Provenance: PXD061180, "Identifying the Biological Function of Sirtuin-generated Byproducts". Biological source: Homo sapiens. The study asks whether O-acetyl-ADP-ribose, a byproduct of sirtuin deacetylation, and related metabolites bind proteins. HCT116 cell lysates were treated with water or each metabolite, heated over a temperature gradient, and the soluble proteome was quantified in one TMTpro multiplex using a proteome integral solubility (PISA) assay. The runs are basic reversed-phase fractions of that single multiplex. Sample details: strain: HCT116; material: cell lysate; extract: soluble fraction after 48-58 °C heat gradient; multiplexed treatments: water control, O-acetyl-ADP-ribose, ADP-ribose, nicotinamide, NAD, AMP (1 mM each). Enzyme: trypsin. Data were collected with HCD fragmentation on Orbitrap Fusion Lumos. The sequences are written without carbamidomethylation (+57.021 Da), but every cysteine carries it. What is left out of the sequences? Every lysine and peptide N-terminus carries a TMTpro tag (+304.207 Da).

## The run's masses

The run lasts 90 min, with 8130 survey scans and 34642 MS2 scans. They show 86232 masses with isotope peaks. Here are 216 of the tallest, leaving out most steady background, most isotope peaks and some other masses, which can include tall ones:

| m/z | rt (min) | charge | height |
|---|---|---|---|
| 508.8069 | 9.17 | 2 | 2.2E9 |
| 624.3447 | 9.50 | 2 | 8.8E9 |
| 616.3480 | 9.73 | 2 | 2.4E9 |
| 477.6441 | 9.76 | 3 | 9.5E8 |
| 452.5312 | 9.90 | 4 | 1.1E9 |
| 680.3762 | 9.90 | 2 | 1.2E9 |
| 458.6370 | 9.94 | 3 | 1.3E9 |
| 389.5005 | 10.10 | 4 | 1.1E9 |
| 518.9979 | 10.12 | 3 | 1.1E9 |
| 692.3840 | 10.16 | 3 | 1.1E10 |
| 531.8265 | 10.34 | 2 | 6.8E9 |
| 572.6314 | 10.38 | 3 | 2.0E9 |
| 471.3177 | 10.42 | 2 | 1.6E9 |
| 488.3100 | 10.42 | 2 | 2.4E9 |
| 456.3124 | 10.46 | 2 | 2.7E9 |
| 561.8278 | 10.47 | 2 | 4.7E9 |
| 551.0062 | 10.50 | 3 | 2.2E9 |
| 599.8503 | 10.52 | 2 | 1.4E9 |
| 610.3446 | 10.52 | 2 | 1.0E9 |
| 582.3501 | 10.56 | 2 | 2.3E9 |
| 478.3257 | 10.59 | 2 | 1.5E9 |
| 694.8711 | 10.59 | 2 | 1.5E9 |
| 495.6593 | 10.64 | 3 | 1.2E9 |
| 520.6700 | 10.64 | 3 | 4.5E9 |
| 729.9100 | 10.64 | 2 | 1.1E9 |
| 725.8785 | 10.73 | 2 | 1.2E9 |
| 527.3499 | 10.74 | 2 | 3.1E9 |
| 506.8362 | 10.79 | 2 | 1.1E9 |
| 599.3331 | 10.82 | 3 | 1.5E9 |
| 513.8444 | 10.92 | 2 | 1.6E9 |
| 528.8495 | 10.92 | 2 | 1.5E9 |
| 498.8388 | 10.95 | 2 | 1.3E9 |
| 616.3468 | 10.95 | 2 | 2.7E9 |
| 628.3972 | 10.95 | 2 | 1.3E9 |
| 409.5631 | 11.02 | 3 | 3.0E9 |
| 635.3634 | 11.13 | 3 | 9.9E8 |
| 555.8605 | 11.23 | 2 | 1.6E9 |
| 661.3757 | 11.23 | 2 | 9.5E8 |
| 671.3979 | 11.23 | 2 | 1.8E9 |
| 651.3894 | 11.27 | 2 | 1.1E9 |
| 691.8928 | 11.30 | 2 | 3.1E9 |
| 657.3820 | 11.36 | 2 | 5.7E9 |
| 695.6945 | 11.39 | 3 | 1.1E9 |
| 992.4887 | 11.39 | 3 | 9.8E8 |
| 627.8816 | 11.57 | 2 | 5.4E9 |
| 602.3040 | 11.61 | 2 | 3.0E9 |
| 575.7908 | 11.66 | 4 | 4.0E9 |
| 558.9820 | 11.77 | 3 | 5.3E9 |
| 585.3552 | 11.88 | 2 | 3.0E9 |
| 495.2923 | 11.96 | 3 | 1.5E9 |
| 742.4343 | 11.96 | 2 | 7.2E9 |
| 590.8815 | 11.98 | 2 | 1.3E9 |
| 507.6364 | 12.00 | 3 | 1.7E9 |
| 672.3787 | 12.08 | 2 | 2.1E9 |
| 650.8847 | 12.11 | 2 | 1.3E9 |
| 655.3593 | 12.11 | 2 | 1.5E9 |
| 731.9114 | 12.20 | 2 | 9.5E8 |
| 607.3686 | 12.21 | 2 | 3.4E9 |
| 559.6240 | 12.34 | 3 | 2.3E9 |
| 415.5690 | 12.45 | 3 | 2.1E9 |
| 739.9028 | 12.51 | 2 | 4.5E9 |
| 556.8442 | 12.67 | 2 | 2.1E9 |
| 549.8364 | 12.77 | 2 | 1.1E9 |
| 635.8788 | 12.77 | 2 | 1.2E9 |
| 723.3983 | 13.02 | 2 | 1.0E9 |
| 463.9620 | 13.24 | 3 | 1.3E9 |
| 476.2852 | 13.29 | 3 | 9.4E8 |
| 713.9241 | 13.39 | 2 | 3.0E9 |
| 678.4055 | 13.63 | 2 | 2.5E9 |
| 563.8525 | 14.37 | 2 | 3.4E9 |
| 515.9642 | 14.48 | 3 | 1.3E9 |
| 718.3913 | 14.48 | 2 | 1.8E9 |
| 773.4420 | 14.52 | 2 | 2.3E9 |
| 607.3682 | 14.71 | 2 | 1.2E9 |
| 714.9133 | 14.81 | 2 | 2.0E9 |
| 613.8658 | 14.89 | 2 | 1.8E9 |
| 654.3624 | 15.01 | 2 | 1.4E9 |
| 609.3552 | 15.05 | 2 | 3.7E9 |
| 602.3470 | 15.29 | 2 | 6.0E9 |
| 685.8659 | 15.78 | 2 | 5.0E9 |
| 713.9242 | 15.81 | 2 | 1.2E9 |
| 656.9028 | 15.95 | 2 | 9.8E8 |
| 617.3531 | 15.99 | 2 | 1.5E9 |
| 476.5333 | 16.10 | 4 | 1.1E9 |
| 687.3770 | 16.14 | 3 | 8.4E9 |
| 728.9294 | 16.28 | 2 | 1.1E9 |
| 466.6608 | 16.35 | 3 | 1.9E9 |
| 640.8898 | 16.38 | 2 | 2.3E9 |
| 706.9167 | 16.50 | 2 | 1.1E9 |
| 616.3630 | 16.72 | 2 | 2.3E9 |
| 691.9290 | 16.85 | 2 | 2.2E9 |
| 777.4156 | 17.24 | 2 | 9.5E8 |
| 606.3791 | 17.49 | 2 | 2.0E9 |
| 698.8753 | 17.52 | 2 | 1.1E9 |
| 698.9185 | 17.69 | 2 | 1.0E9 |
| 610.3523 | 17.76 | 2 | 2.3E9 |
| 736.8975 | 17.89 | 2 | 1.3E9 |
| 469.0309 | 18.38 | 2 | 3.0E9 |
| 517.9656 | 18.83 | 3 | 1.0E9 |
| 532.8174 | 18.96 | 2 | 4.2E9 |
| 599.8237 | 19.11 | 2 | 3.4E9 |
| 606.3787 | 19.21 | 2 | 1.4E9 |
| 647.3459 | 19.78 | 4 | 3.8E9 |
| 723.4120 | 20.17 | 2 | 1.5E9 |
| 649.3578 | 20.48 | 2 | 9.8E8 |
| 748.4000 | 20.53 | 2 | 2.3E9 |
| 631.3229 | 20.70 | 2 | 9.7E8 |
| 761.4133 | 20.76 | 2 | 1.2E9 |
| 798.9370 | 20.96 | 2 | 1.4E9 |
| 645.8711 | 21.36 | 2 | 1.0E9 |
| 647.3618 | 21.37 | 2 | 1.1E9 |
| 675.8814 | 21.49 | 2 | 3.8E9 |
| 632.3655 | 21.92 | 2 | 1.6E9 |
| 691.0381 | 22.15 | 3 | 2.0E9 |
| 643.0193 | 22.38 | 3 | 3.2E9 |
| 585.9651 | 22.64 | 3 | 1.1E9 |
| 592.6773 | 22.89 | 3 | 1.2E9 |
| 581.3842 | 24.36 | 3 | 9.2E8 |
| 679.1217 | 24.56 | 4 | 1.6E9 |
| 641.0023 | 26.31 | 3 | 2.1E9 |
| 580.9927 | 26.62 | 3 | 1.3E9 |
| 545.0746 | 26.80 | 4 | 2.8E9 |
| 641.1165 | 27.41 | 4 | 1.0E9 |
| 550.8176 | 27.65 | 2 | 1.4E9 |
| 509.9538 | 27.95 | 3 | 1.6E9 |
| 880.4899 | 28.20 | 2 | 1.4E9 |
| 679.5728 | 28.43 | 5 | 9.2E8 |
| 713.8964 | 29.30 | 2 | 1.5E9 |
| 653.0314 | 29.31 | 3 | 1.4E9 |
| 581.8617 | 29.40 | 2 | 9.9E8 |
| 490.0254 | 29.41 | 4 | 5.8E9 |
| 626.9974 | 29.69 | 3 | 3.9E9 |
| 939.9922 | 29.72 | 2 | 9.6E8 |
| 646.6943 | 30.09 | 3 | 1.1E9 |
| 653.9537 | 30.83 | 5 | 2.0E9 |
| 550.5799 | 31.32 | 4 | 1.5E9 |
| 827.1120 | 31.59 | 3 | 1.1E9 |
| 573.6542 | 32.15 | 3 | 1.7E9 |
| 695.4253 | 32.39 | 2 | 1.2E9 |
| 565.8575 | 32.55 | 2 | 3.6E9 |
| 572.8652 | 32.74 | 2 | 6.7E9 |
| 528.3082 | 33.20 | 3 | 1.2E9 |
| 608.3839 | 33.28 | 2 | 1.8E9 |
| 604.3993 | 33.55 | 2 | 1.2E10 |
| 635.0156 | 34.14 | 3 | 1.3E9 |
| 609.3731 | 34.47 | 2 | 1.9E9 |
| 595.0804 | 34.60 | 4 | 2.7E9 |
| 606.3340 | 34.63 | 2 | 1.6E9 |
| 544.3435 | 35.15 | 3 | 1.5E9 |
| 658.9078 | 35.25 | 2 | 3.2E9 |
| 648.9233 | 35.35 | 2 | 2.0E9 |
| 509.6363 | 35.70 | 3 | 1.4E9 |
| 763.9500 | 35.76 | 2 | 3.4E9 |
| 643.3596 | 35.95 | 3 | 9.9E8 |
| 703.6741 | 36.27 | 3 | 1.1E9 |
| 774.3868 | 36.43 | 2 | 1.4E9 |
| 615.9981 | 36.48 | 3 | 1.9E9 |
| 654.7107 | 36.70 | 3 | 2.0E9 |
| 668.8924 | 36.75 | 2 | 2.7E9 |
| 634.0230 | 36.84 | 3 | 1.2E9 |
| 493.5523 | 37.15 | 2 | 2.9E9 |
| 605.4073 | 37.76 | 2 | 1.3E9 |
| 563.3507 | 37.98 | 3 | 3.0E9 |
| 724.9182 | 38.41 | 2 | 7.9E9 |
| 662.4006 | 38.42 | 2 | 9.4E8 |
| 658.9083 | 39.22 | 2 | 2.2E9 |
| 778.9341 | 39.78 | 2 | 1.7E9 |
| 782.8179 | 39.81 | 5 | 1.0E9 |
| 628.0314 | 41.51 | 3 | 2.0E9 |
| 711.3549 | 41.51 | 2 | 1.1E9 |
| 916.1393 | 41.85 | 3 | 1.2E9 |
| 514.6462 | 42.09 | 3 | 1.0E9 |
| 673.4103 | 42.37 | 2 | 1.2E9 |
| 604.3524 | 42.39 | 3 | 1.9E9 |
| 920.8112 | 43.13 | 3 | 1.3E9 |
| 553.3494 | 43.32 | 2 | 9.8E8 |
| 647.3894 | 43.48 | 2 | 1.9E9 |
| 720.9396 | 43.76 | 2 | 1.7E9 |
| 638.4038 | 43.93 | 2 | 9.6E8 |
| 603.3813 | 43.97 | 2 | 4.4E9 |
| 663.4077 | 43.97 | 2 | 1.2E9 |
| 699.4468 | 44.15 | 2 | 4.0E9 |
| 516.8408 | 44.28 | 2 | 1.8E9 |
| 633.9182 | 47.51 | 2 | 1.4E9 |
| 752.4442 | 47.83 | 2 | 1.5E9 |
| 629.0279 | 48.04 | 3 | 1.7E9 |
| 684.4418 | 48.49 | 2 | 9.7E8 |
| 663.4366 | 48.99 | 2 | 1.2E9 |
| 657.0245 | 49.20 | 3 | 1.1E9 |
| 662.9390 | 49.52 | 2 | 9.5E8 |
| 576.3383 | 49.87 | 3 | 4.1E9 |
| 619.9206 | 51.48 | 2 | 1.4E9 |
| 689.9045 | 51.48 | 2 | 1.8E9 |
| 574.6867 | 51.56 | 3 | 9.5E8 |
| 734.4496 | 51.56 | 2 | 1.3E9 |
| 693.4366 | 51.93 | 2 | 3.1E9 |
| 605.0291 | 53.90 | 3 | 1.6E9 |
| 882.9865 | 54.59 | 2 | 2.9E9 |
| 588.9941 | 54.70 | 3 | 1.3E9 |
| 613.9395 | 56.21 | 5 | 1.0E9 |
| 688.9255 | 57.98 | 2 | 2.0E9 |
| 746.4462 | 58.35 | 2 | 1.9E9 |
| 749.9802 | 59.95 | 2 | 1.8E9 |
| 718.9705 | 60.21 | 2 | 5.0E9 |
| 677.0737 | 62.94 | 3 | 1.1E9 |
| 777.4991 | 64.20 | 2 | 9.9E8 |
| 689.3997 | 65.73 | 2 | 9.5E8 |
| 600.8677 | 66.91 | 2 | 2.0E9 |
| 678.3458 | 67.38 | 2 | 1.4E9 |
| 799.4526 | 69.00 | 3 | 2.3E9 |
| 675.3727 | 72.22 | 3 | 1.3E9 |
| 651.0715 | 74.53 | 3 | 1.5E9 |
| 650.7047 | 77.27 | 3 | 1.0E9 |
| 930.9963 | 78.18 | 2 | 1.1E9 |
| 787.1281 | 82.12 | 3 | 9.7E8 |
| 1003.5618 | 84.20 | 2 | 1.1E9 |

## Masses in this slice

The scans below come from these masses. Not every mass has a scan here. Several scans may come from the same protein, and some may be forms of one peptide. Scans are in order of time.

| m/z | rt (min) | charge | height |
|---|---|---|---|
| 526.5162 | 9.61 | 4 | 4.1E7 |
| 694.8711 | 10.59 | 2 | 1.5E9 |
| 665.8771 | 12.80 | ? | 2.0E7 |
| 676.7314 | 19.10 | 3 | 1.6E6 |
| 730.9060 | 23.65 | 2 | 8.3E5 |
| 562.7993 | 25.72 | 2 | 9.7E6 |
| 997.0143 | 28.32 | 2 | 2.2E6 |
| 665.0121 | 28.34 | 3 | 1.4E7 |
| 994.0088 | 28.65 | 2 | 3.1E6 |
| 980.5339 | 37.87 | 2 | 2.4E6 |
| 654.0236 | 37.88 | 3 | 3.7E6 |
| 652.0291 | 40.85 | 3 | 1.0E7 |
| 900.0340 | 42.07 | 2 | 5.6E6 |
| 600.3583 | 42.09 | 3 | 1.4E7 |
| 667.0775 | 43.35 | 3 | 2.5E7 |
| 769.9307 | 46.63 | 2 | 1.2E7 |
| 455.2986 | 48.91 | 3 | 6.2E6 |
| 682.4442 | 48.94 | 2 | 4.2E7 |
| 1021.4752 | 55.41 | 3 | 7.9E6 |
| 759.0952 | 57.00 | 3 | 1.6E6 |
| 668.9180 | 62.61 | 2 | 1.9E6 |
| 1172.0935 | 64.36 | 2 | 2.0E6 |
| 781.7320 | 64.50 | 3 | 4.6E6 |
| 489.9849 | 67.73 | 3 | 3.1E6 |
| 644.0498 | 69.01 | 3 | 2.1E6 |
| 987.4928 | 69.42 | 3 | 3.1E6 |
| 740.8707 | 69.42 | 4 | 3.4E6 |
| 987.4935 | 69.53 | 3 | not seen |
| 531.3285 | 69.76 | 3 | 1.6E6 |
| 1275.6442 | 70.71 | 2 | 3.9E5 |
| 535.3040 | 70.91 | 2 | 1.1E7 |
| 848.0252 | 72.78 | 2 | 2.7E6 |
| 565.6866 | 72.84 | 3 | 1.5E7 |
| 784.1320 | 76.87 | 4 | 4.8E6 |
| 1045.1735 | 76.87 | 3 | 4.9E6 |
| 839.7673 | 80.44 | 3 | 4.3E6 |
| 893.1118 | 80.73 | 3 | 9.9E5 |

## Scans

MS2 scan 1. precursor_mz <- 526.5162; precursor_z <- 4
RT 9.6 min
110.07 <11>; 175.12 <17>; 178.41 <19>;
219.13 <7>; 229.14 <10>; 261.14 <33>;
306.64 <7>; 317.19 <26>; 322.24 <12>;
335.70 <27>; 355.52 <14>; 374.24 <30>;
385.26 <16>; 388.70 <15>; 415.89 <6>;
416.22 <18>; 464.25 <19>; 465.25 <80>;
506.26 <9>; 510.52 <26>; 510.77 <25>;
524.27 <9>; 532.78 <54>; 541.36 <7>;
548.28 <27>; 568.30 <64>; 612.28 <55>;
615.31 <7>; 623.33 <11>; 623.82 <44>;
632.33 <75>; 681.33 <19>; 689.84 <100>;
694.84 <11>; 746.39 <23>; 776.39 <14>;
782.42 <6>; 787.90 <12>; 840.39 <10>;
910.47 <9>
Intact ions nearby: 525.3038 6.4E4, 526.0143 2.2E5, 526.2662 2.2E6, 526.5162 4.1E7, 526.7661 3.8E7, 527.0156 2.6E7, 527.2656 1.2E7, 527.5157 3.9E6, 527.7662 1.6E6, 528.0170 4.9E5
Top candidate: CM(+15.99)IDQAHQEERPIR - confident
Protein: Eukaryotic translation initiation factor 3 subunit K (EIF3K, Q9UBQ5)
Fragment ions:
110.07 immonium H
175.12 y1
335.70 y5 2+
355.52 y8 3+
385.26 y3
464.25 y7 2+
465.25 b1
510.52 precursor-CH4SO 4+
510.77 precursor-CH4SO 4+ isotope
524.27 y8-NH3 2+
532.78 y8 2+
541.36 y4
548.28 b2-CH4SO
568.30 y9 2+
612.28 b2
623.33 y10-H2O 2+
623.82 y10-NH3 2+
632.33 y10 2+
681.33 y11-NH3 2+
689.84 y11 2+
746.39 y12 2+
776.39 b4-CH4SO
782.42 y6-NH3
840.39 b4
910.47 y7-NH3

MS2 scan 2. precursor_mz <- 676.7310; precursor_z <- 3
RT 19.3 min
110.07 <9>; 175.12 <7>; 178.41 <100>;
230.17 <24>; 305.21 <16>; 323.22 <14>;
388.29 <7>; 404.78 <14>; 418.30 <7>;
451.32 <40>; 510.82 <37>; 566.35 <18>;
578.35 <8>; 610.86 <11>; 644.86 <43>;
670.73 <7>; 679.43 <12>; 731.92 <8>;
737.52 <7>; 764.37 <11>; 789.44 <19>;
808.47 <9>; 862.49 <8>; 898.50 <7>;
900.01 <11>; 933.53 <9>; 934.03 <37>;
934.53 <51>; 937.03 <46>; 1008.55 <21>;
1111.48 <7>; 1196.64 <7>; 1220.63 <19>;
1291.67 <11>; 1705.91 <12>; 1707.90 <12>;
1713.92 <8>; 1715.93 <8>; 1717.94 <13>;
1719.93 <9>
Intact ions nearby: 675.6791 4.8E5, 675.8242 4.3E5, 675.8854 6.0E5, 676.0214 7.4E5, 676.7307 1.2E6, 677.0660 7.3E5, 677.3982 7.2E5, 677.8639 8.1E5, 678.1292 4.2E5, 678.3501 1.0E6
Top candidate: KAPDAEELDK - confident
Protein: Carboxypeptidase A4 (CPA4, Q9UI42)
Fragment ions:
305.21 tag ion
404.78 b2 2+
451.32 y1
510.82 b4 2+
566.35 y2
610.86 b6 2+
670.73 precursor-H2O 3+
679.43 y3
731.92 b8 2+
737.52 b1
789.44 b9 2+
808.47 y4
1008.55 y6
1220.63 y8
1291.67 y9

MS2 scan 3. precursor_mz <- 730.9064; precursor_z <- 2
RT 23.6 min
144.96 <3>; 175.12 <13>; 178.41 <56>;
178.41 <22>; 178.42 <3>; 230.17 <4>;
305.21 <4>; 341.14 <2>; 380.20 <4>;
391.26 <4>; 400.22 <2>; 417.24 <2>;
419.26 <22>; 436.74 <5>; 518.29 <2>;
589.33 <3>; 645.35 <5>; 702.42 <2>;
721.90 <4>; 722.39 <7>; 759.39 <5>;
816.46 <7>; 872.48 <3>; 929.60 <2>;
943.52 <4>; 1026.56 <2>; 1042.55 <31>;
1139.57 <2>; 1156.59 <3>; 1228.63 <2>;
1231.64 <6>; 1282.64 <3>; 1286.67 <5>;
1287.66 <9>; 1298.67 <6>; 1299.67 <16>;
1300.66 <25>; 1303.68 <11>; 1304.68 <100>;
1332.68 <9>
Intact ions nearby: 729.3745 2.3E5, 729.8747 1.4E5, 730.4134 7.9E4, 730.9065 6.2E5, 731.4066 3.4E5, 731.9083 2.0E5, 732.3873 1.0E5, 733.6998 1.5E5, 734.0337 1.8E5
Top candidate: NPENLATLER - confident
Protein: Eukaryotic translation initiation factor 3 subunit K (EIF3K, Q9UBQ5)
Fragment ions:
175.12 y1
305.21 tag ion
341.14 PEN internal
391.26 a1
400.22 y3-NH3
417.24 y3
419.26 b1
518.29 y4
589.33 y5
645.35 b3
702.42 y6
721.90 precursor-H2O 2+
722.39 precursor-NH3 2+
759.39 b4
816.46 y7
872.48 b5
943.52 b6
1026.56 b7-H2O
1042.55 y9

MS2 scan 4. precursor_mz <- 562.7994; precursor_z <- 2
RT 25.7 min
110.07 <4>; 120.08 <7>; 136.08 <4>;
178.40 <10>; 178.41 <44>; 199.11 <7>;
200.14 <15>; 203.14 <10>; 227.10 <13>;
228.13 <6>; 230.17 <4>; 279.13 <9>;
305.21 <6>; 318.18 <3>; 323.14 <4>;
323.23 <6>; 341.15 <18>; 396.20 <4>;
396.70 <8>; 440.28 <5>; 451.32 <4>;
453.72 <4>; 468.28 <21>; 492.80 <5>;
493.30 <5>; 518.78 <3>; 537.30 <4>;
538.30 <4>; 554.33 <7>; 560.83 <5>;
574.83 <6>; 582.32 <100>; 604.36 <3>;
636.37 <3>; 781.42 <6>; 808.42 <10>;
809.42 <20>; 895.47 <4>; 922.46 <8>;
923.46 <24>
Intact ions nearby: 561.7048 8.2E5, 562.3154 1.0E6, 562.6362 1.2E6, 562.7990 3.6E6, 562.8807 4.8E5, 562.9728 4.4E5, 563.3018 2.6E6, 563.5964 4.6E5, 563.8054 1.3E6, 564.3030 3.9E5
Top candidate: YNPENLA - fairly confident
Protein: Eukaryotic translation initiation factor 3 subunit K (EIF3K, Q9UBQ5)
Fragment ions:
136.08 immonium Y
203.14 y2
305.21 tag ion
323.14 NPE-H2O internal
341.15 NPE internal
440.28 a1
468.28 b1
554.33 a2
582.32 b2
808.42 b4
922.46 b5

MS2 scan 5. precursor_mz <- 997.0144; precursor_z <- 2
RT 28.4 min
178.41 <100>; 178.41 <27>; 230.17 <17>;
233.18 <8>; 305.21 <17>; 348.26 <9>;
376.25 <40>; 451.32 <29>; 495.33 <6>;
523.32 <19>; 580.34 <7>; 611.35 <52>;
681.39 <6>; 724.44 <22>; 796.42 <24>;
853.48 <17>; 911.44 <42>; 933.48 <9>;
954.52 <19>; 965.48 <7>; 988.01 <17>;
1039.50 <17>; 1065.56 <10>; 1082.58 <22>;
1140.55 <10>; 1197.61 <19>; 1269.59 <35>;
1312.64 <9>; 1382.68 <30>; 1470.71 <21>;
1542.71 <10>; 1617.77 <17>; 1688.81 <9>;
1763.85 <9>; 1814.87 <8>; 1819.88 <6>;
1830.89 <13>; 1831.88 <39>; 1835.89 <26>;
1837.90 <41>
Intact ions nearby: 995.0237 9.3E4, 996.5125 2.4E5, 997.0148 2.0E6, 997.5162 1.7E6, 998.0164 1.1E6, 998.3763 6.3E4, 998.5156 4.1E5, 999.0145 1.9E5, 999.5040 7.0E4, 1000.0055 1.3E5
Top candidate: AFGTDDQTEICK - confident
Protein: Ribosome maturation protein SBDS (SBDS, Q9Y3A5)
Fragment ions:
305.21 tag ion
348.26 a1
376.25 b1
451.32 y1
495.33 a2
523.32 b2
580.34 b3
611.35 y2
681.39 b4
724.44 y3
796.42 b5
853.48 y4
911.44 b6
954.52 y5
988.01 precursor-H2O 2+
1039.50 b7
1065.56 y6-NH3
1082.58 y6
1140.55 b8
1197.61 y7
1269.59 b9
1312.64 y8
1382.68 b10
1470.71 y10
1542.71 b11
1617.77 y11

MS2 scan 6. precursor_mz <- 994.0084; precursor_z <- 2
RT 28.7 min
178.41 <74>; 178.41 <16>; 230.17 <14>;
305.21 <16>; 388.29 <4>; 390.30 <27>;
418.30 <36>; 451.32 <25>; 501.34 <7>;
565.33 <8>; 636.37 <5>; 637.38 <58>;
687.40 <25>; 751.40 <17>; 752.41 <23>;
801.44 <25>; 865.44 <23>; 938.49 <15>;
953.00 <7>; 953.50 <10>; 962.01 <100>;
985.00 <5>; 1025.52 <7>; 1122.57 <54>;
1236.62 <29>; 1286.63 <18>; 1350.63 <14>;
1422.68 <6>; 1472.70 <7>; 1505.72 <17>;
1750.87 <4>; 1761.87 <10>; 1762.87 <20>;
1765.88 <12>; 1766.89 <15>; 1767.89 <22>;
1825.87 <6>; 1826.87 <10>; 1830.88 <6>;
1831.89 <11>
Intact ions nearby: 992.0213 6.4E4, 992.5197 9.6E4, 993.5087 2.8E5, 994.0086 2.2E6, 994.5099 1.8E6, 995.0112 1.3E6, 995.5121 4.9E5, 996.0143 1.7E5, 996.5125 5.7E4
Top candidate: IM(+15.99)ADNPSWDGEK - confident
Protein: Pre-mRNA-processing-splicing factor 8 (PRPF8, Q6P2Q9)
Fragment ions:
305.21 tag ion
390.30 a1
418.30 b1
451.32 y1
501.34 b2-CH4SO
565.33 b2
636.37 b3
637.38 y3
687.40 b4-CH4SO
751.40 b4
752.41 y4
801.44 b5-CH4SO
865.44 b5
938.49 y5
962.01 precursor-CH4SO 2+
985.00 precursor-H2O 2+
1025.52 y6
1122.57 y7
1236.62 y8
1286.63 b9-CH4SO
1350.63 b9
1422.68 y10
1472.70 b11-CH4SO
1505.72 y11-CH4SO

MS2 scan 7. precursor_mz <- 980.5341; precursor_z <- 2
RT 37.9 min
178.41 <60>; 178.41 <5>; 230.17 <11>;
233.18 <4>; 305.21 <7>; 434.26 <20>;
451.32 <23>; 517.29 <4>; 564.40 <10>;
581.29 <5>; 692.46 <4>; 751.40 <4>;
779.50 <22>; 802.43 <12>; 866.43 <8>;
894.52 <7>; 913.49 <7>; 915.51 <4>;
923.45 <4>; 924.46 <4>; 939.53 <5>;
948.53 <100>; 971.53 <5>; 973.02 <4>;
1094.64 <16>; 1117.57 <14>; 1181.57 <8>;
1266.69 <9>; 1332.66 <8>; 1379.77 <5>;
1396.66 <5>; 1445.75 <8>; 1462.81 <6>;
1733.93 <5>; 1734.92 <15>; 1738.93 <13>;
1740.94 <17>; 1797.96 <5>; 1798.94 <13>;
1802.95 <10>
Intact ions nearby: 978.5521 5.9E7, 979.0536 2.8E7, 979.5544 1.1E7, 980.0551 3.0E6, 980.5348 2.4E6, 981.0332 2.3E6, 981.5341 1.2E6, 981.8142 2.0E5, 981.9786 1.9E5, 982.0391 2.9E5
Top candidate: EM(+15.99)LGDLSDSQLK - confident
Protein: Eukaryotic translation initiation factor 3 subunit K (EIF3K, Q9UBQ5)
Fragment ions:
305.21 tag ion
434.26 b1
451.32 y1
517.29 b2-CH4SO
564.40 y2
581.29 b2
692.46 y3
751.40 b4
779.50 y4
802.43 b5-CH4SO
866.43 b5
894.52 y5
915.51 b6-CH4SO
948.53 precursor-CH4SO 2+
971.53 precursor-H2O 2+
1094.64 y7
1117.57 b8-CH4SO
1181.57 b8
1266.69 y9
1332.66 b10-CH4SO
1379.77 y10
1396.66 b10
1445.75 b11-CH4SO
1462.81 y11-CH4SO

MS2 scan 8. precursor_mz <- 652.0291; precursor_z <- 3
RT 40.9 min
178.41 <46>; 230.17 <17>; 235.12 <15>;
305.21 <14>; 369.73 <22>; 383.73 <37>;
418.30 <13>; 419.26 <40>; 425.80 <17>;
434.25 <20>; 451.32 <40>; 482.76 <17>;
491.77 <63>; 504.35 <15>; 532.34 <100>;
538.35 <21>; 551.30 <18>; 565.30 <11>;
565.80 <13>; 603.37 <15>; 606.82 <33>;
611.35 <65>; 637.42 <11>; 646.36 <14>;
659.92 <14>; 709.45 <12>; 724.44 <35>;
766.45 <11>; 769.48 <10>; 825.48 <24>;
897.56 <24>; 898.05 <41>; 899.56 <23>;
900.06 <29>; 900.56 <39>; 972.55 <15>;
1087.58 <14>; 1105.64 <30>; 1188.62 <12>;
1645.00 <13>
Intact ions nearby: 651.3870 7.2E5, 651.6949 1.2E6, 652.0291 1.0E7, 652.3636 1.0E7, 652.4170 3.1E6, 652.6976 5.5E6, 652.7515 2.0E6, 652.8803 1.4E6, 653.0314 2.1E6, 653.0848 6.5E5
Top candidate: NLPHTDFTLCK - confident
Protein: Eukaryotic translation initiation factor 3 subunit K (EIF3K, Q9UBQ5)
Fragment ions:
235.12 PH internal
305.21 tag ion
383.73 b4 2+
419.26 b1
434.25 b5 2+
451.32 y1
482.76 b6-H2O 2+
491.77 b6 2+
504.35 a2
532.34 b2
565.30 b7 2+
565.80 b7 2+ isotope
606.82 b8-H2O 2+
611.35 y2
646.36 precursor-NH3 3+
724.44 y3
766.45 b4
825.48 y4
972.55 y5
1087.58 y6
1188.62 y7

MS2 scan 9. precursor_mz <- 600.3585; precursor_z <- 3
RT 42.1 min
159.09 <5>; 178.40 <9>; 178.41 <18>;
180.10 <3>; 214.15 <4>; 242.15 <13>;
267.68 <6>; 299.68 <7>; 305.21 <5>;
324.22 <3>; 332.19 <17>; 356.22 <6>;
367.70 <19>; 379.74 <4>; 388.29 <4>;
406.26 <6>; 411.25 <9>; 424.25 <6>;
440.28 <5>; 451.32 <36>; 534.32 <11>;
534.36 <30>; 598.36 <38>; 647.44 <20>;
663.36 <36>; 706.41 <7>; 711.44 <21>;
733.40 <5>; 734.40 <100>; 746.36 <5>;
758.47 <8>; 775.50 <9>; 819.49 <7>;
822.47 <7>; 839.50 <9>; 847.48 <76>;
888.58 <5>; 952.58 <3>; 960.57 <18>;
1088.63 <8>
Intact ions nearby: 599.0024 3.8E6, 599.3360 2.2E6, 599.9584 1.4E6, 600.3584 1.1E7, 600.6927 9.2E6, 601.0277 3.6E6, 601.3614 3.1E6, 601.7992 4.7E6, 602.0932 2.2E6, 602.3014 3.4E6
Top candidate: TQEAIIQIM(+15.99)K - confident
Protein: Cullin-5 (CUL5, Q93034)
Fragment ions:
214.15 IQ-CO internal
242.15 IQ internal
267.68 y2-CH4SO 2+
299.68 y2 2+
305.21 tag ion
324.22 y3-CH4SO 2+
356.22 y3 2+
406.26 b1
451.32 y1
534.32 b2
534.36 y2-CH4SO
598.36 y2
647.44 y3-CH4SO
663.36 b3
706.41 a4
711.44 y3
734.40 b4
775.50 y4-CH4SO
819.49 a5
822.47 y4-NH3
839.50 y4
847.48 b5
888.58 y5-CH4SO
952.58 y5
960.57 b6
1088.63 b7

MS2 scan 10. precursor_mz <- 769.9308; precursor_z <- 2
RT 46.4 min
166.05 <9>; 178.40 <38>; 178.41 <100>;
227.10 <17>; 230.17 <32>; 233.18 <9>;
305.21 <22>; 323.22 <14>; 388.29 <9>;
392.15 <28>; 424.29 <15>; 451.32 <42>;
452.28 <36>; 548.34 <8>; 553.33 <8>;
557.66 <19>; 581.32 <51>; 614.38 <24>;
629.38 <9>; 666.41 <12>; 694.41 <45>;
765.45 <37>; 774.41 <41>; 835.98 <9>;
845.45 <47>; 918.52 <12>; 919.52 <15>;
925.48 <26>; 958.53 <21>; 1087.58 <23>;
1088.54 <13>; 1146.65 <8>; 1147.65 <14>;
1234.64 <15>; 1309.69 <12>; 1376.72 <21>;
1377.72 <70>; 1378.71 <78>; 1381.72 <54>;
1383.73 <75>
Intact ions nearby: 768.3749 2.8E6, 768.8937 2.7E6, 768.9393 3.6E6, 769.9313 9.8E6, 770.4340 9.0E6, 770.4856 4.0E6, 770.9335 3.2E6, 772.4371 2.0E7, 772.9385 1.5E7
Top candidate: FEIACYK - confident
Protein: Ribosome maturation protein SBDS (SBDS, Q9Y3A5)
Fragment ions:
305.21 tag ion
424.29 a1
451.32 y1
452.28 b1
553.33 a2
581.32 b2
614.38 y2
666.41 a3
694.41 b3
765.45 b4
774.41 y3
845.45 y4
925.48 b5
958.53 y5
1087.58 y6
1088.54 b6

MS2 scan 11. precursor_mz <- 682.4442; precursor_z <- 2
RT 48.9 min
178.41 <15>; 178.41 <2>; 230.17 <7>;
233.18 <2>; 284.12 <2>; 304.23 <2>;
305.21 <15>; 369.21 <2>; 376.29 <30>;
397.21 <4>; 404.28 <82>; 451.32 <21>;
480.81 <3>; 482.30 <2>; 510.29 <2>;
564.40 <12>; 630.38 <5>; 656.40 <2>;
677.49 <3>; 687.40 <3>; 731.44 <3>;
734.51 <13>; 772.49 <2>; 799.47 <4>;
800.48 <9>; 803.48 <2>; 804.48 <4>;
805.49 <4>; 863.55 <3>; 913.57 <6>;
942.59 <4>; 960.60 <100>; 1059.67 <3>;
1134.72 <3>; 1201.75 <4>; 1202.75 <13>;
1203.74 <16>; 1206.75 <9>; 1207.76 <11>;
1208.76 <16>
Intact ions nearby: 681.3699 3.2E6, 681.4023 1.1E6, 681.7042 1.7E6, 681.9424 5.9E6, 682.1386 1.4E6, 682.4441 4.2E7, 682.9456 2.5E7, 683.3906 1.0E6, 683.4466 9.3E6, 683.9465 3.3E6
Top candidate: VPEGLLK - confident
Protein: Threonylcarbamoyl-AMP synthase (YRDC, Q86U90)
Fragment ions:
284.12 PEG internal
305.21 tag ion
376.29 a1
397.21 PEGL internal
404.28 b1
451.32 y1
480.81 y6 2+
510.29 PEGLL internal
564.40 y2
630.38 b3
677.49 y3
687.40 b4
734.51 y4
772.49 a5
800.48 b5
863.55 y5
913.57 b6
942.59 y6-H2O
960.60 y6

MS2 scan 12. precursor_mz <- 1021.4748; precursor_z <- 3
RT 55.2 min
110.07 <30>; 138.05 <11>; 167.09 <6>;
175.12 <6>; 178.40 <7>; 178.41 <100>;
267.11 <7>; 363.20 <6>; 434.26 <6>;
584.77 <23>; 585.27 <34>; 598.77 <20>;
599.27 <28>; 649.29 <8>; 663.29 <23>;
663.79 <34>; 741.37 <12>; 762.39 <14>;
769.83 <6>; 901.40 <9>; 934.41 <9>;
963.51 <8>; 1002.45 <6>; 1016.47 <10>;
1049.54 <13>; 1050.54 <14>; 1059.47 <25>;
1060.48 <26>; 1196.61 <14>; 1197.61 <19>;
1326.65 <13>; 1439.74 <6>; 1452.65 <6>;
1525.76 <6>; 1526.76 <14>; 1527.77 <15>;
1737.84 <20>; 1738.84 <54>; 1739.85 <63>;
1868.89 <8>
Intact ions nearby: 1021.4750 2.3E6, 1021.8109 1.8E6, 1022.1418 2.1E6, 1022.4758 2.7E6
Top candidate: ESGYCTGHEPDSLEFSTVGGWVSTR - confident
Protein: Alkyldihydroxyacetonephosphate synthase, peroxisomal (AGPS, O00116)
Fragment ions:
110.07 immonium H
175.12 y1
363.20 y3
434.26 b1
598.77 b8 2+
599.27 b8 2+ isotope
663.29 b9 2+
663.79 b9 2+ isotope
741.37 b4
762.39 y7
901.40 b5
1002.45 b6
1049.54 y10
1050.54 y10 isotope
1059.47 b7
1060.48 b7 isotope
1196.61 y11
1197.61 y11 isotope
1525.76 y14
1737.84 y16

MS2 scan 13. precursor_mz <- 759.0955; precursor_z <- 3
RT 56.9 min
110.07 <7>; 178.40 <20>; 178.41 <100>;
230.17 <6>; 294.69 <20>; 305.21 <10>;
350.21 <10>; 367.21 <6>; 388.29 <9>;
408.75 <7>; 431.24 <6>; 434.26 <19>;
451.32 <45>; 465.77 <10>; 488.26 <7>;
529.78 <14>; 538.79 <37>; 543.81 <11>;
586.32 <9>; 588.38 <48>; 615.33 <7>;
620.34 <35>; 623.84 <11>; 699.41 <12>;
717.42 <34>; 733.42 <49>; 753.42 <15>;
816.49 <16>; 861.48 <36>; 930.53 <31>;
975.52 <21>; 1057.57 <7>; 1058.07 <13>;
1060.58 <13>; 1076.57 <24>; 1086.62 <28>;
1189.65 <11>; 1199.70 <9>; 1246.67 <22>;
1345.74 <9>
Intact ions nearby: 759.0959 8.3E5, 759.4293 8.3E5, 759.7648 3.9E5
Top candidate: EWIQNTLGVNVEHK - confident
Protein: Alkyldihydroxyacetonephosphate synthase, peroxisomal (AGPS, O00116)
Fragment ions:
110.07 immonium H
294.69 y2 2+
305.21 tag ion
350.21 y3-H2O 2+
408.75 y4 2+
434.26 b1
451.32 y1
465.77 y5 2+
543.81 y7 2+
588.38 y2
620.34 b2
699.41 y3-H2O
717.42 y3
733.42 b3
753.42 precursor-NH3 3+
816.49 y4
861.48 b4
930.53 y5
975.52 b5
1076.57 b6
1086.62 y7
1189.65 b7
1199.70 y8
1246.67 b8
1345.74 b9

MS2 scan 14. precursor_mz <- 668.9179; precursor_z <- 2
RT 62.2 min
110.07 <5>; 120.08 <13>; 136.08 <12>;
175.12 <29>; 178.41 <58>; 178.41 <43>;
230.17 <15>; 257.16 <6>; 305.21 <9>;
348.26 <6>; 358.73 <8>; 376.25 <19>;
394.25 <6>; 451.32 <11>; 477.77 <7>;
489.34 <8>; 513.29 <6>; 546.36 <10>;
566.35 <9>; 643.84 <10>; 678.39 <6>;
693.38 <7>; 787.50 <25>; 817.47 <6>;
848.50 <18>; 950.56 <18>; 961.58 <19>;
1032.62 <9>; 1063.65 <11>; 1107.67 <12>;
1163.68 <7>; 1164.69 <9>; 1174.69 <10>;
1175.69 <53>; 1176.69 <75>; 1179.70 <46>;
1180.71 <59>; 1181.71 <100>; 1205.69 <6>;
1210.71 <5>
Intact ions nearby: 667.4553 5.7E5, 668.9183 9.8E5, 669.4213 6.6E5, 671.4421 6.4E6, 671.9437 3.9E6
Top candidate: AIGIGAYLVR - confident
Protein: Acetyl-CoA carboxylase 1 (ACACA, Q13085) (or a close relative)
Fragment ions:
136.08 immonium Y
175.12 y1
257.16 y2-NH3
305.21 tag ion
348.26 a1
376.25 b1
489.34 b2
546.36 b3
678.39 y6
787.50 b6
848.50 y8
950.56 b7
961.58 y9
1063.65 b8

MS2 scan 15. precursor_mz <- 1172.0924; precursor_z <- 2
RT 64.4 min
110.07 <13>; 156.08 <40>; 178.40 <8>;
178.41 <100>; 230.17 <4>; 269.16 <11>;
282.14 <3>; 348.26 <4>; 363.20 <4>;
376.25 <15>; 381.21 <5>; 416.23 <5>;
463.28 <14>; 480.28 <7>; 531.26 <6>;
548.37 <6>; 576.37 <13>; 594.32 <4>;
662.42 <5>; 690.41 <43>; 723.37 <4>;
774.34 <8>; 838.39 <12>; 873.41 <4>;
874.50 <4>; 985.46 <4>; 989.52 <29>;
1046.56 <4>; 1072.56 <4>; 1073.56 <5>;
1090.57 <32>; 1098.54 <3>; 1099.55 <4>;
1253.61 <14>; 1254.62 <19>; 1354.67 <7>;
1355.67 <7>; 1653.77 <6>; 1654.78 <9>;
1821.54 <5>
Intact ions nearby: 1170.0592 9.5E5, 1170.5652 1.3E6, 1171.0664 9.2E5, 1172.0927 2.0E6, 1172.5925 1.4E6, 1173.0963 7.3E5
Top candidate: ASLNPSDTPPSVVNEDFLH - confident
Protein: Alkyldihydroxyacetonephosphate synthase, peroxisomal (AGPS, O00116)
Fragment ions:
110.07 immonium H
156.08 y1
269.16 y2
282.14 PPS internal
348.26 a1
376.25 b1
381.21 PPSV internal
416.23 y3
463.28 b2
480.28 PPSVV internal
531.26 y4
548.37 a3
576.37 b3
594.32 PPSVVN internal
662.42 a4
690.41 b4
774.34 y6
873.41 y7
874.50 b6
989.52 b7
1072.56 b8-H2O
1073.56 b8-H2O isotope
1090.57 b8
1253.61 y11
1254.62 y11 isotope
1354.67 y12
1355.67 y12 isotope
1653.77 y15
1654.78 y15 isotope

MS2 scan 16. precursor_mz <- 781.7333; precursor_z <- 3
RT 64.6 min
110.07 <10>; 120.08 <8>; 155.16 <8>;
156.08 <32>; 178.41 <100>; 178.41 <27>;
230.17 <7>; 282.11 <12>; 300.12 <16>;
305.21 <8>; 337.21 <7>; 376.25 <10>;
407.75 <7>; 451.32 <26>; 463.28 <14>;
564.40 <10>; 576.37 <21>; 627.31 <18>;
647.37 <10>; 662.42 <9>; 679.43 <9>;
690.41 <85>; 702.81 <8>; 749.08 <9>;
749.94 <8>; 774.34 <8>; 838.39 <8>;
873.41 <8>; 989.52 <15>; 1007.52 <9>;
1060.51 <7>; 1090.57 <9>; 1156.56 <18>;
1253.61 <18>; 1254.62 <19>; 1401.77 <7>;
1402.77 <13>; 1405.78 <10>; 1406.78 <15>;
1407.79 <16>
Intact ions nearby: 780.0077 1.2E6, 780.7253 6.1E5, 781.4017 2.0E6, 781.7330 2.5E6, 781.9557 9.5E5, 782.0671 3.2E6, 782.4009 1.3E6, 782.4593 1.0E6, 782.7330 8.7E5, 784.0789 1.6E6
The same neutral mass as scan 15, at another charge and at about the same time. Shared peaks include that scan's b3, b4, b7, b8, y1, y6, y7 and y11.
Top candidate: ASLNPSDTPPSVVNEDFLH - confident
Protein: Alkyldihydroxyacetonephosphate synthase, peroxisomal (AGPS, O00116)
Fragment ions:
110.07 immonium H
120.08 immonium F
156.08 y1
282.11 PSD-H2O internal
300.12 PSD internal
305.21 tag ion
376.25 b1
463.28 b2
576.37 b3
627.31 y11 2+
662.42 a4
690.41 b4
774.34 y6
873.41 y7
989.52 b7
1090.57 b8
1156.56 y10
1253.61 y11
1254.62 y11 isotope

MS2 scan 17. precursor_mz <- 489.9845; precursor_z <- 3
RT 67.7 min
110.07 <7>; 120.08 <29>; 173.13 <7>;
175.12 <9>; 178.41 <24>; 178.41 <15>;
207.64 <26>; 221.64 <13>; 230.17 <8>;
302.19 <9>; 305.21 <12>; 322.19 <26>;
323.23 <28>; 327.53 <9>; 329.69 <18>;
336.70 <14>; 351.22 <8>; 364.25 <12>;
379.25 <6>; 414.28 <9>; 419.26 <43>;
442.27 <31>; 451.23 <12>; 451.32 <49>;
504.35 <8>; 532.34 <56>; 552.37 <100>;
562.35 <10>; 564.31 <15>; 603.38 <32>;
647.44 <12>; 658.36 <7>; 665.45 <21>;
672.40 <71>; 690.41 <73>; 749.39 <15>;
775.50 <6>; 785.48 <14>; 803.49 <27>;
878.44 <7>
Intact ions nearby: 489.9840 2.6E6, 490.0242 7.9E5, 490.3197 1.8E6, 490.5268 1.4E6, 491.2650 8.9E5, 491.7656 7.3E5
Top candidate: NIASLLTK - confident
Protein: tRNA (guanine(6)-N(2))-methyltransferase THUMP3 (THUMPD3, Q9BV44)
Fragment ions:
305.21 tag ion
419.26 b1
451.32 y1
504.35 a2
532.34 b2
552.37 y2
603.38 b3
647.44 y3-H2O
665.45 y3
672.40 b4-H2O
690.41 b4
775.50 a5
785.48 b5-H2O
803.49 b5

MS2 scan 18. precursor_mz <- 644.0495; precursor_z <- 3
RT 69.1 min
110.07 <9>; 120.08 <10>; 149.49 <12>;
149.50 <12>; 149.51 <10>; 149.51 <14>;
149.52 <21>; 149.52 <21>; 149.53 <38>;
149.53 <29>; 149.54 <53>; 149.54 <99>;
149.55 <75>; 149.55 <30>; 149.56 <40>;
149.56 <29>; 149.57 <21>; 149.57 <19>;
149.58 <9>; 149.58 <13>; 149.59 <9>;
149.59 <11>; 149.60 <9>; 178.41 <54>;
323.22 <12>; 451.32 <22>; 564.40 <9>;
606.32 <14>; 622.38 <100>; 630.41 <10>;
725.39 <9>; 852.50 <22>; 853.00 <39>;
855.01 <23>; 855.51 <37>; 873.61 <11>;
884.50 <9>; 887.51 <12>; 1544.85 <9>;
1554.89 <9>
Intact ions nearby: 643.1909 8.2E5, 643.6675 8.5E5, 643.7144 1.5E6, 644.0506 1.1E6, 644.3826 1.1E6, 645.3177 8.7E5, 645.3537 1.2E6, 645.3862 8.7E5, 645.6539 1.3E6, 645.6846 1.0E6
Top candidate: WDFM(+15.99)RPIVLK selected as M+1 - leaning
Protein: Cullin-5 (CUL5, Q93034), if the peptide is right
Fragment ions:
120.08 immonium F
451.32 y1
564.40 y2
606.32 b2
622.38 precursor-CH4SO 3+
725.39 a3
873.61 y5

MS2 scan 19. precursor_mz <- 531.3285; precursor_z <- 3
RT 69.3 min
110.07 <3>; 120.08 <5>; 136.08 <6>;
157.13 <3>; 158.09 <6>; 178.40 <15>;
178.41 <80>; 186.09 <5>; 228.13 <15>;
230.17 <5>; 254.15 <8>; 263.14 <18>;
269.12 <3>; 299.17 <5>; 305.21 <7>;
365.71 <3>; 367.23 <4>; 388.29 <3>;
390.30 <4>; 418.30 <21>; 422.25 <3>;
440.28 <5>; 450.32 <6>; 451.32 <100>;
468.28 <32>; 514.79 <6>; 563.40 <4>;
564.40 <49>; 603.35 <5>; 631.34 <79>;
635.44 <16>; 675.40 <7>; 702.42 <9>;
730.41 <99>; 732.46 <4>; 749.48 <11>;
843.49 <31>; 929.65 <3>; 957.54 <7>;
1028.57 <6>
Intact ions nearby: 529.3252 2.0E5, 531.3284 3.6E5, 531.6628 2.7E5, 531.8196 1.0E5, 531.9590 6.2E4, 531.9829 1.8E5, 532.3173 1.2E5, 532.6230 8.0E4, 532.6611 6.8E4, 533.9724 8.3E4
Top candidate: YYVLNALK - confident
Protein: Pre-mRNA-processing-splicing factor 8 (PRPF8, Q6P2Q9)
Fragment ions:
136.08 immonium Y
158.09 NA-CO internal
186.09 NA internal
228.13 LN internal
263.14 YV internal
299.17 LNA internal
305.21 tag ion
440.28 a1
451.32 y1
468.28 b1
564.40 y2
603.35 a2
631.34 b2
635.44 y3
702.42 a3
730.41 b3
732.46 y4-NH3
749.48 y4
843.49 b4
957.54 b5
1028.57 b6

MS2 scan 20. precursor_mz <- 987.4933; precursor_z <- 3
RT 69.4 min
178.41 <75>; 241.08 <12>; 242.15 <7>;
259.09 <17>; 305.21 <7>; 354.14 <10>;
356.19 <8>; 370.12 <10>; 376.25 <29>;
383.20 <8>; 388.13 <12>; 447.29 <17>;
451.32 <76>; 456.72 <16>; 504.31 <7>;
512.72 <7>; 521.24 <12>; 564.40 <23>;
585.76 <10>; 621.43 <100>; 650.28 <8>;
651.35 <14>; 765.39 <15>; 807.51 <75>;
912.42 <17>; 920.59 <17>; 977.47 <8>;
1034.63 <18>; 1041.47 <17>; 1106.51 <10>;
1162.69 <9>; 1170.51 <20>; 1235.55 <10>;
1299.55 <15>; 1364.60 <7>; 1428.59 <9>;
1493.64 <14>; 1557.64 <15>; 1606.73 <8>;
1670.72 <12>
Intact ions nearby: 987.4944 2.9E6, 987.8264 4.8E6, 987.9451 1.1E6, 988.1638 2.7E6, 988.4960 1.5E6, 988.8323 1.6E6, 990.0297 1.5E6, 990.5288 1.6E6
Top candidate: AAGM(+15.99)NM(+15.99)EEEEELQQNLWGLK - confident
Protein: Translation initiation factor eIF2B subunit epsilon (EIF2B5, Q13144)
Fragment ions:
241.08 EE-H2O internal
242.15 LQ internal
259.09 EE internal
305.21 tag ion
356.19 QNL internal
370.12 EEE-H2O internal
376.25 b1
388.13 EEE internal
447.29 b2
451.32 y1
504.31 b3
564.40 y2
621.43 y3
651.35 b4
765.39 b5
807.51 y4
912.42 b6
920.59 y5
977.47 b7-CH4SO
1034.63 y6
1041.47 b7
1106.51 b8-CH4SO
1162.69 y7
1170.51 b8
1235.55 b9-CH4SO
1299.55 b9
1364.60 b10-CH4SO
1428.59 b10
1493.64 b11-CH4SO
1557.64 b11
1606.73 b12-CH4SO
1670.72 b12

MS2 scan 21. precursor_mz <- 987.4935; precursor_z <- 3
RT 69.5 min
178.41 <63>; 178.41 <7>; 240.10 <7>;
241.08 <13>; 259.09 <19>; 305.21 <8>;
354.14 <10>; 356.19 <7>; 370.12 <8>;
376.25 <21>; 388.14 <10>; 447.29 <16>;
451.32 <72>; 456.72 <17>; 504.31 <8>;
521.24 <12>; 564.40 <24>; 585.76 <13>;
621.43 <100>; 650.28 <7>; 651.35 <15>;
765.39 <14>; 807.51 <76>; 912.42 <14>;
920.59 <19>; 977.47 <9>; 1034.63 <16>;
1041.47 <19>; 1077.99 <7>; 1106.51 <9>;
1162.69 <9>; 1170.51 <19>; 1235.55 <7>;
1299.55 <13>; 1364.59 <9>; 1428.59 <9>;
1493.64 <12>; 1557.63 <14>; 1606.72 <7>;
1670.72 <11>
Same precursor as scan 20 and at about the same time. The peaks in common include scan 20's b12, y1, y2, y3, y4, y5, y6 and y7.
Top candidate: AAGM(+15.99)NM(+15.99)EEEEELQQNLWGLK - confident
Protein: Translation initiation factor eIF2B subunit epsilon (EIF2B5, Q13144)
Fragment ions:
241.08 EE-H2O internal
259.09 EE internal
305.21 tag ion
356.19 QNL internal
370.12 EEE-H2O internal
376.25 b1
388.14 EEE internal
447.29 b2
451.32 y1
504.31 b3
564.40 y2
621.43 y3
651.35 b4
765.39 b5
807.51 y4
912.42 b6
920.59 y5
977.47 b7-CH4SO
1034.63 y6
1041.47 b7
1106.51 b8-CH4SO
1162.69 y7
1170.51 b8
1235.55 b9-CH4SO
1299.55 b9
1364.59 b10-CH4SO
1428.59 b10
1493.64 b11-CH4SO
1557.63 b11
1606.72 b12-CH4SO
1670.72 b12

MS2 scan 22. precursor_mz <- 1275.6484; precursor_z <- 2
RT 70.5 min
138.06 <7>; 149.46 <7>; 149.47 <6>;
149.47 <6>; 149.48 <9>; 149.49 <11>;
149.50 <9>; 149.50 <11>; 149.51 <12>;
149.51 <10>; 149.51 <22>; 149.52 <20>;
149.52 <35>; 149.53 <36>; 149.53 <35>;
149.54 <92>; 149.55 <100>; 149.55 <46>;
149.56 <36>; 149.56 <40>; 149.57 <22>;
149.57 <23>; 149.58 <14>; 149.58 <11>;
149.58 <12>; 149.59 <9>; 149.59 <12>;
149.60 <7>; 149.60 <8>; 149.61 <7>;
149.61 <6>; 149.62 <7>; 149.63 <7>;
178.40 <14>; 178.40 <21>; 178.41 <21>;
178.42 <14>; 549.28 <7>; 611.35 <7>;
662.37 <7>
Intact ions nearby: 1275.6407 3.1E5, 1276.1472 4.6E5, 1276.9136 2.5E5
Top candidate: EDLISAFGTDDQTEICK - tentative
Protein: Ribosome maturation protein SBDS (SBDS, Q9Y3A5), if the peptide is right
Fragment ions:
549.28 b2
611.35 y2
662.37 b3

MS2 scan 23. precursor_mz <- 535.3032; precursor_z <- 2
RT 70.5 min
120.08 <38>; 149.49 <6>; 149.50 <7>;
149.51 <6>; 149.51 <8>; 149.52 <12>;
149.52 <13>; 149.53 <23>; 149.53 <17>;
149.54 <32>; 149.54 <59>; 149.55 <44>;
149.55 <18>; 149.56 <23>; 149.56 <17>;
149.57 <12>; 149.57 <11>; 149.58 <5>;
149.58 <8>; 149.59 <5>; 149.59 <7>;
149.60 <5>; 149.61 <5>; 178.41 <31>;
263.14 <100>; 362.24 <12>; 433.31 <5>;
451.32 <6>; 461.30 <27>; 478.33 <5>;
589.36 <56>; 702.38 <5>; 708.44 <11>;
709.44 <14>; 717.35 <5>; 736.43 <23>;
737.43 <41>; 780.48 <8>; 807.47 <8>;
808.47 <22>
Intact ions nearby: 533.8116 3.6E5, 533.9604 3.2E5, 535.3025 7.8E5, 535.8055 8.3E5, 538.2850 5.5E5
Top candidate: GVQFAPF - fairly confident
Protein: Alkyldihydroxyacetonephosphate synthase, peroxisomal (AGPS, O00116)
Fragment ions:
120.08 immonium F
263.14 y2
362.24 b1
433.31 a2
461.30 b2
589.36 b3
708.44 a4
736.43 b4
807.47 b5

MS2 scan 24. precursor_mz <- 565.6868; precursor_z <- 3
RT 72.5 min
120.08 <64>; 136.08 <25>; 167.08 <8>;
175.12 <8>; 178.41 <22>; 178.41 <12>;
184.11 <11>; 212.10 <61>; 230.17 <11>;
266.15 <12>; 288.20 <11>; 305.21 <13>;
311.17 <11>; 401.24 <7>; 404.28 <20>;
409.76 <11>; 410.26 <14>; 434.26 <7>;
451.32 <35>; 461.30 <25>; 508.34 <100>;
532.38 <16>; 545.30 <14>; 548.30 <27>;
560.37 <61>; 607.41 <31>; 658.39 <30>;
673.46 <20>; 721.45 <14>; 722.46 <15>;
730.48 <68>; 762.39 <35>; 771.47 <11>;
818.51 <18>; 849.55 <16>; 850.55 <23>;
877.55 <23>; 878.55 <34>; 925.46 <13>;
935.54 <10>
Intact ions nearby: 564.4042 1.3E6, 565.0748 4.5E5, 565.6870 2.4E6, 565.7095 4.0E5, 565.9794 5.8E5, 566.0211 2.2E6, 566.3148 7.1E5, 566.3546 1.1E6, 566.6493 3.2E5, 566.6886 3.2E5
Top candidate: VGVIGFPNVGK - confident
Protein: Guanine nucleotide-binding protein-like 3 (GNL3, Q9BVP2)
Fragment ions:
120.08 immonium F
184.11 PN-CO internal
212.10 PN internal
305.21 tag ion
311.17 PNV internal
401.24 y5-NH3 2+
404.28 b1
409.76 y5 2+
451.32 y1
461.30 b2
508.34 y2
532.38 a3
560.37 b3
607.41 y3
673.46 b4
721.45 y4
730.48 b5
818.51 y5
849.55 a6
877.55 b6

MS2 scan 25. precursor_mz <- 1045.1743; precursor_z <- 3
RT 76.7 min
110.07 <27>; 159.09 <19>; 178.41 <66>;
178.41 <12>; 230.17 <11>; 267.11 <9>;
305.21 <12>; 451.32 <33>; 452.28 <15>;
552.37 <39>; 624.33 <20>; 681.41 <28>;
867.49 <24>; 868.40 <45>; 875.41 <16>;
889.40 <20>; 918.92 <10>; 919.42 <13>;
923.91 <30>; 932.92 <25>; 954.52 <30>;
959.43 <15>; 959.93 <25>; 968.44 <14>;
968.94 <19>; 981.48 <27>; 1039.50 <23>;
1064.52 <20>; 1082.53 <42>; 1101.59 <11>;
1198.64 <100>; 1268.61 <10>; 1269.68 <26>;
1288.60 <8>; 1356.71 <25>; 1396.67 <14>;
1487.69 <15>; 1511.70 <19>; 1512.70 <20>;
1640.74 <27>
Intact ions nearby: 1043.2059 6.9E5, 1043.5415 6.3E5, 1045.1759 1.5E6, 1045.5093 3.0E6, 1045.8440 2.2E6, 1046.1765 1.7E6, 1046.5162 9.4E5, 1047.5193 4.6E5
Top candidate: FGDEDLTWQDEHSAPFSWETK - confident
Protein: Uncharacterized protein C1orf198 (C1orf198, Q9H425)
Fragment ions:
110.07 immonium H
159.09 immonium W
267.11 EH internal
305.21 tag ion
451.32 y1
452.28 b1
552.37 y2
624.33 b3
681.41 y3
867.49 y4
868.40 b5
889.40 b12 2+
923.91 b13-H2O 2+
932.92 b13 2+
954.52 y5
959.43 b14-H2O 2+
959.93 b14-NH3 2+
968.44 b14 2+
968.94 b14 2+ isotope
981.48 b6
1039.50 precursor-NH3 3+
1064.52 b7-H2O
1082.53 b7
1101.59 y6
1198.64 y7
1268.61 b8
1269.68 y8
1356.71 y9
1396.67 b9
1511.70 b10
1512.70 b10 isotope
1640.74 b11

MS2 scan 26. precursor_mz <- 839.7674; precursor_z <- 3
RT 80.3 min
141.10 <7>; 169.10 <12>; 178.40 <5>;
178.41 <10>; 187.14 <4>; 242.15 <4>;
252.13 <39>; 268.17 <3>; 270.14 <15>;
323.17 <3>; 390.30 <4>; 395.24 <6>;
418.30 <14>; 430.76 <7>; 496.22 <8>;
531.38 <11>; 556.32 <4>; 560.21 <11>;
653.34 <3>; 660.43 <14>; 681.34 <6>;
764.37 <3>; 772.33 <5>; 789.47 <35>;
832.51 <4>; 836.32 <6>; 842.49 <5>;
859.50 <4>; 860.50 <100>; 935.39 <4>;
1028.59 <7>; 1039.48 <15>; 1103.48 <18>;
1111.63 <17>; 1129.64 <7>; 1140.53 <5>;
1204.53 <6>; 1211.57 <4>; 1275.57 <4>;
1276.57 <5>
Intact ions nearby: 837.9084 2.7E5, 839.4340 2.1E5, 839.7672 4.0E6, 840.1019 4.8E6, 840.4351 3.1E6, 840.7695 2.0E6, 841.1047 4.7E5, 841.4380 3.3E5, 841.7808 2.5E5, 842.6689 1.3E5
Top candidate: IIEEAPATIATPAVFEHM(+15.99)EQ - confident
Protein: Acetyl-CoA carboxylase 1 (ACACA, Q13085)
Fragment ions:
141.10 AP-CO internal
169.10 AP internal
252.13 PAT-H2O internal
268.17 PAV internal
270.14 PAT internal
390.30 a1
418.30 b1
496.22 y4-CH4SO
531.38 b2
560.21 y4
660.43 b3
681.34 PAVFEH internal
772.33 y6-CH4SO
789.47 b4
832.51 a5
836.32 y6
842.49 b5-H2O
860.50 b5
935.39 y7
1028.59 b7
1039.48 y9-CH4SO
1103.48 y9
1111.63 b8-H2O
1129.64 b8
1140.53 y10-CH4SO
1204.53 y10
1211.57 y11-CH4SO
1275.57 y11
1276.57 y11 isotope

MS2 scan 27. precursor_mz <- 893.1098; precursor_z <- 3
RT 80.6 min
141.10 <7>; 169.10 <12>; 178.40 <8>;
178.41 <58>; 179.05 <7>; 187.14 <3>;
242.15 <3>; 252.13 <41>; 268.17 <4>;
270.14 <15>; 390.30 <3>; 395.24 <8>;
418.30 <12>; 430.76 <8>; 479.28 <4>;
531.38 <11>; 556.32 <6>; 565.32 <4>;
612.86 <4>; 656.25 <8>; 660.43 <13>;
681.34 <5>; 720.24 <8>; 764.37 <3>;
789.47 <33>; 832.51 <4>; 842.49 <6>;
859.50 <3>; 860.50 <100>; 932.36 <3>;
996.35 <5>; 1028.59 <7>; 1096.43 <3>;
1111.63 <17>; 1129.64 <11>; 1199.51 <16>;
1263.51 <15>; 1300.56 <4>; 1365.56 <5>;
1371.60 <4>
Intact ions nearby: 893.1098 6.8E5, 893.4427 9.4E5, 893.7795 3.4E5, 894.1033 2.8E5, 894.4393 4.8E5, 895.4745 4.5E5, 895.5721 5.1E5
Compared with scan 26, this peptide measures about 160.03 Da heavier. Recurring here: that scan's b1, b2, b3, b4, b5, b7 and b8. Shifted by that mass: scan 26's y4 to 720.24 (y5 here), y6 to 996.35 (y7 here), y9 to 1263.51 (y10 here).
Top candidate: IIEEAPATIATPAVFEHM(+15.99)EQC - confident
Protein: Acetyl-CoA carboxylase 1 (ACACA, Q13085)
Fragment ions:
141.10 AP-CO internal
169.10 AP internal
179.05 y1
252.13 PAT-H2O internal
268.17 PAV internal
270.14 PAT internal
390.30 a1
418.30 b1
531.38 b2
656.25 y5-CH4SO
660.43 b3
681.34 PAVFEH internal
720.24 y5
789.47 b4
832.51 a5
842.49 b5-H2O
860.50 b5
932.36 y7-CH4SO
996.35 y7
1028.59 b7
1111.63 b8-H2O
1129.64 b8
1199.51 y10-CH4SO
1263.51 y10
1300.56 y11-CH4SO
1371.60 y12-CH4SO

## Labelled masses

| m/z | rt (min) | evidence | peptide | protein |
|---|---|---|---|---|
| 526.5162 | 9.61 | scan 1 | CM(+15.99)IDQAHQEERPIR | EIF3K |
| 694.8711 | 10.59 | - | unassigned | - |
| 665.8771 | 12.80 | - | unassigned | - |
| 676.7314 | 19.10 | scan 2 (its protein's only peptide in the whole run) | KAPDAEELDK | CPA4 (rests on one peptide) |
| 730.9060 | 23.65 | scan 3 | NPENLATLER | EIF3K |
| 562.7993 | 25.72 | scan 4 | YNPENLA | EIF3K |
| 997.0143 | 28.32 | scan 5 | AFGTDDQTEICK | SBDS |
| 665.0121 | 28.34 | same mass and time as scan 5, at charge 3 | AFGTDDQTEICK | SBDS |
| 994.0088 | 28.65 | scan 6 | IM(+15.99)ADNPSWDGEK | PRPF8 |
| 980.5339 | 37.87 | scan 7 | EM(+15.99)LGDLSDSQLK | EIF3K |
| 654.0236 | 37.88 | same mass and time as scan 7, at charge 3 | EM(+15.99)LGDLSDSQLK | EIF3K |
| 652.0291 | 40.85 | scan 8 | NLPHTDFTLCK | EIF3K |
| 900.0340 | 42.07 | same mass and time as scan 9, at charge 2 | TQEAIIQIM(+15.99)K | CUL5 |
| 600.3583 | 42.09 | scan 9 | TQEAIIQIM(+15.99)K | CUL5 |
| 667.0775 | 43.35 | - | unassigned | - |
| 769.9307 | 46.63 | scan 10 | FEIACYK | SBDS |
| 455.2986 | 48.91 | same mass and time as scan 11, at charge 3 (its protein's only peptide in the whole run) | VPEGLLK | YRDC (rests on one peptide) |
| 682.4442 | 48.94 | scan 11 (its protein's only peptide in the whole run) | VPEGLLK | YRDC (rests on one peptide) |
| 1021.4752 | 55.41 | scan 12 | ESGYCTGHEPDSLEFSTVGGWVSTR | AGPS |
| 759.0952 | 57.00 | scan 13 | EWIQNTLGVNVEHK | AGPS |
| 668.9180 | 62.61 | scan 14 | AIGIGAYLVR | ACACA (or a close relative) |
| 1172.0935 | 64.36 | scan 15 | ASLNPSDTPPSVVNEDFLH | AGPS |
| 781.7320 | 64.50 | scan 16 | ASLNPSDTPPSVVNEDFLH | AGPS |
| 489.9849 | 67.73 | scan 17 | NIASLLTK | THUMPD3 |
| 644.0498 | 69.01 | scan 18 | WDFM(+15.99)RPIVLK selected as M+1 (uncertain) | CUL5, if the peptide is right |
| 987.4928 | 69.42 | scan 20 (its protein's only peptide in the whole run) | AAGM(+15.99)NM(+15.99)EEEEELQQNLWGLK | EIF2B5 (rests on one peptide) |
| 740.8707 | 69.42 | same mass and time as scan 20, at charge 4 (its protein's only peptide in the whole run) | AAGM(+15.99)NM(+15.99)EEEEELQQNLWGLK | EIF2B5 (rests on one peptide) |
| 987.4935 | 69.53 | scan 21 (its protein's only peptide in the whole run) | AAGM(+15.99)NM(+15.99)EEEEELQQNLWGLK | EIF2B5 (rests on one peptide) |
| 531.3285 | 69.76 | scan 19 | YYVLNALK | PRPF8 |
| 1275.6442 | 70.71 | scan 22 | EDLISAFGTDDQTEICK (uncertain) | SBDS, if the peptide is right |
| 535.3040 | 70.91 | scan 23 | GVQFAPF | AGPS |
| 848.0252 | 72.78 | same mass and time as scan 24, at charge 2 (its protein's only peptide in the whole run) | VGVIGFPNVGK | GNL3 (rests on one peptide) |
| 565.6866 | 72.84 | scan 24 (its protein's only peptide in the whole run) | VGVIGFPNVGK | GNL3 (rests on one peptide) |
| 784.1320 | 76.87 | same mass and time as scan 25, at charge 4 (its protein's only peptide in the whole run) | FGDEDLTWQDEHSAPFSWETK | C1orf198 (rests on one peptide) |
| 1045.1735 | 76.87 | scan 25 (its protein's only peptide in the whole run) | FGDEDLTWQDEHSAPFSWETK | C1orf198 (rests on one peptide) |
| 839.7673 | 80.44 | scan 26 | IIEEAPATIATPAVFEHM(+15.99)EQ | ACACA |
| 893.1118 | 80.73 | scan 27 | IIEEAPATIATPAVFEHM(+15.99)EQC | ACACA |

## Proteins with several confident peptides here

- Scans 1, 3, 4, 7 and 8: 5 peptides of Eukaryotic translation initiation factor 3 subunit K (EIF3K, Q9UBQ5). These scans cover residues 21-31, 76-100 and 160-171 of its 218 residues.
- Scans 5 and 10: 2 peptides of Ribosome maturation protein SBDS (SBDS, Q9Y3A5). These scans cover residues 27-33 and 74-85 of its 250 residues. Scan 22 may belong here too.
- Scans 6 and 19: 2 peptides of Pre-mRNA-processing-splicing factor 8 (PRPF8, Q6P2Q9). These scans cover residues 453-460 and 2199-2210 of its 2335 residues.
- Scans 12, 13, 15, 16 and 23: 4 peptides of Alkyldihydroxyacetonephosphate synthase, peroxisomal (AGPS, O00116). These scans cover residues 130-143, 148-166, 293-317 and 556-562 of its 658 residues.
- Scans 14, 26 and 27: 3 peptides of Acetyl-CoA carboxylase 1 (ACACA, Q13085). These scans cover residues 387-407 and 1824-1833 of its 2346 residues. 1 of the peptides could also come from a close relative.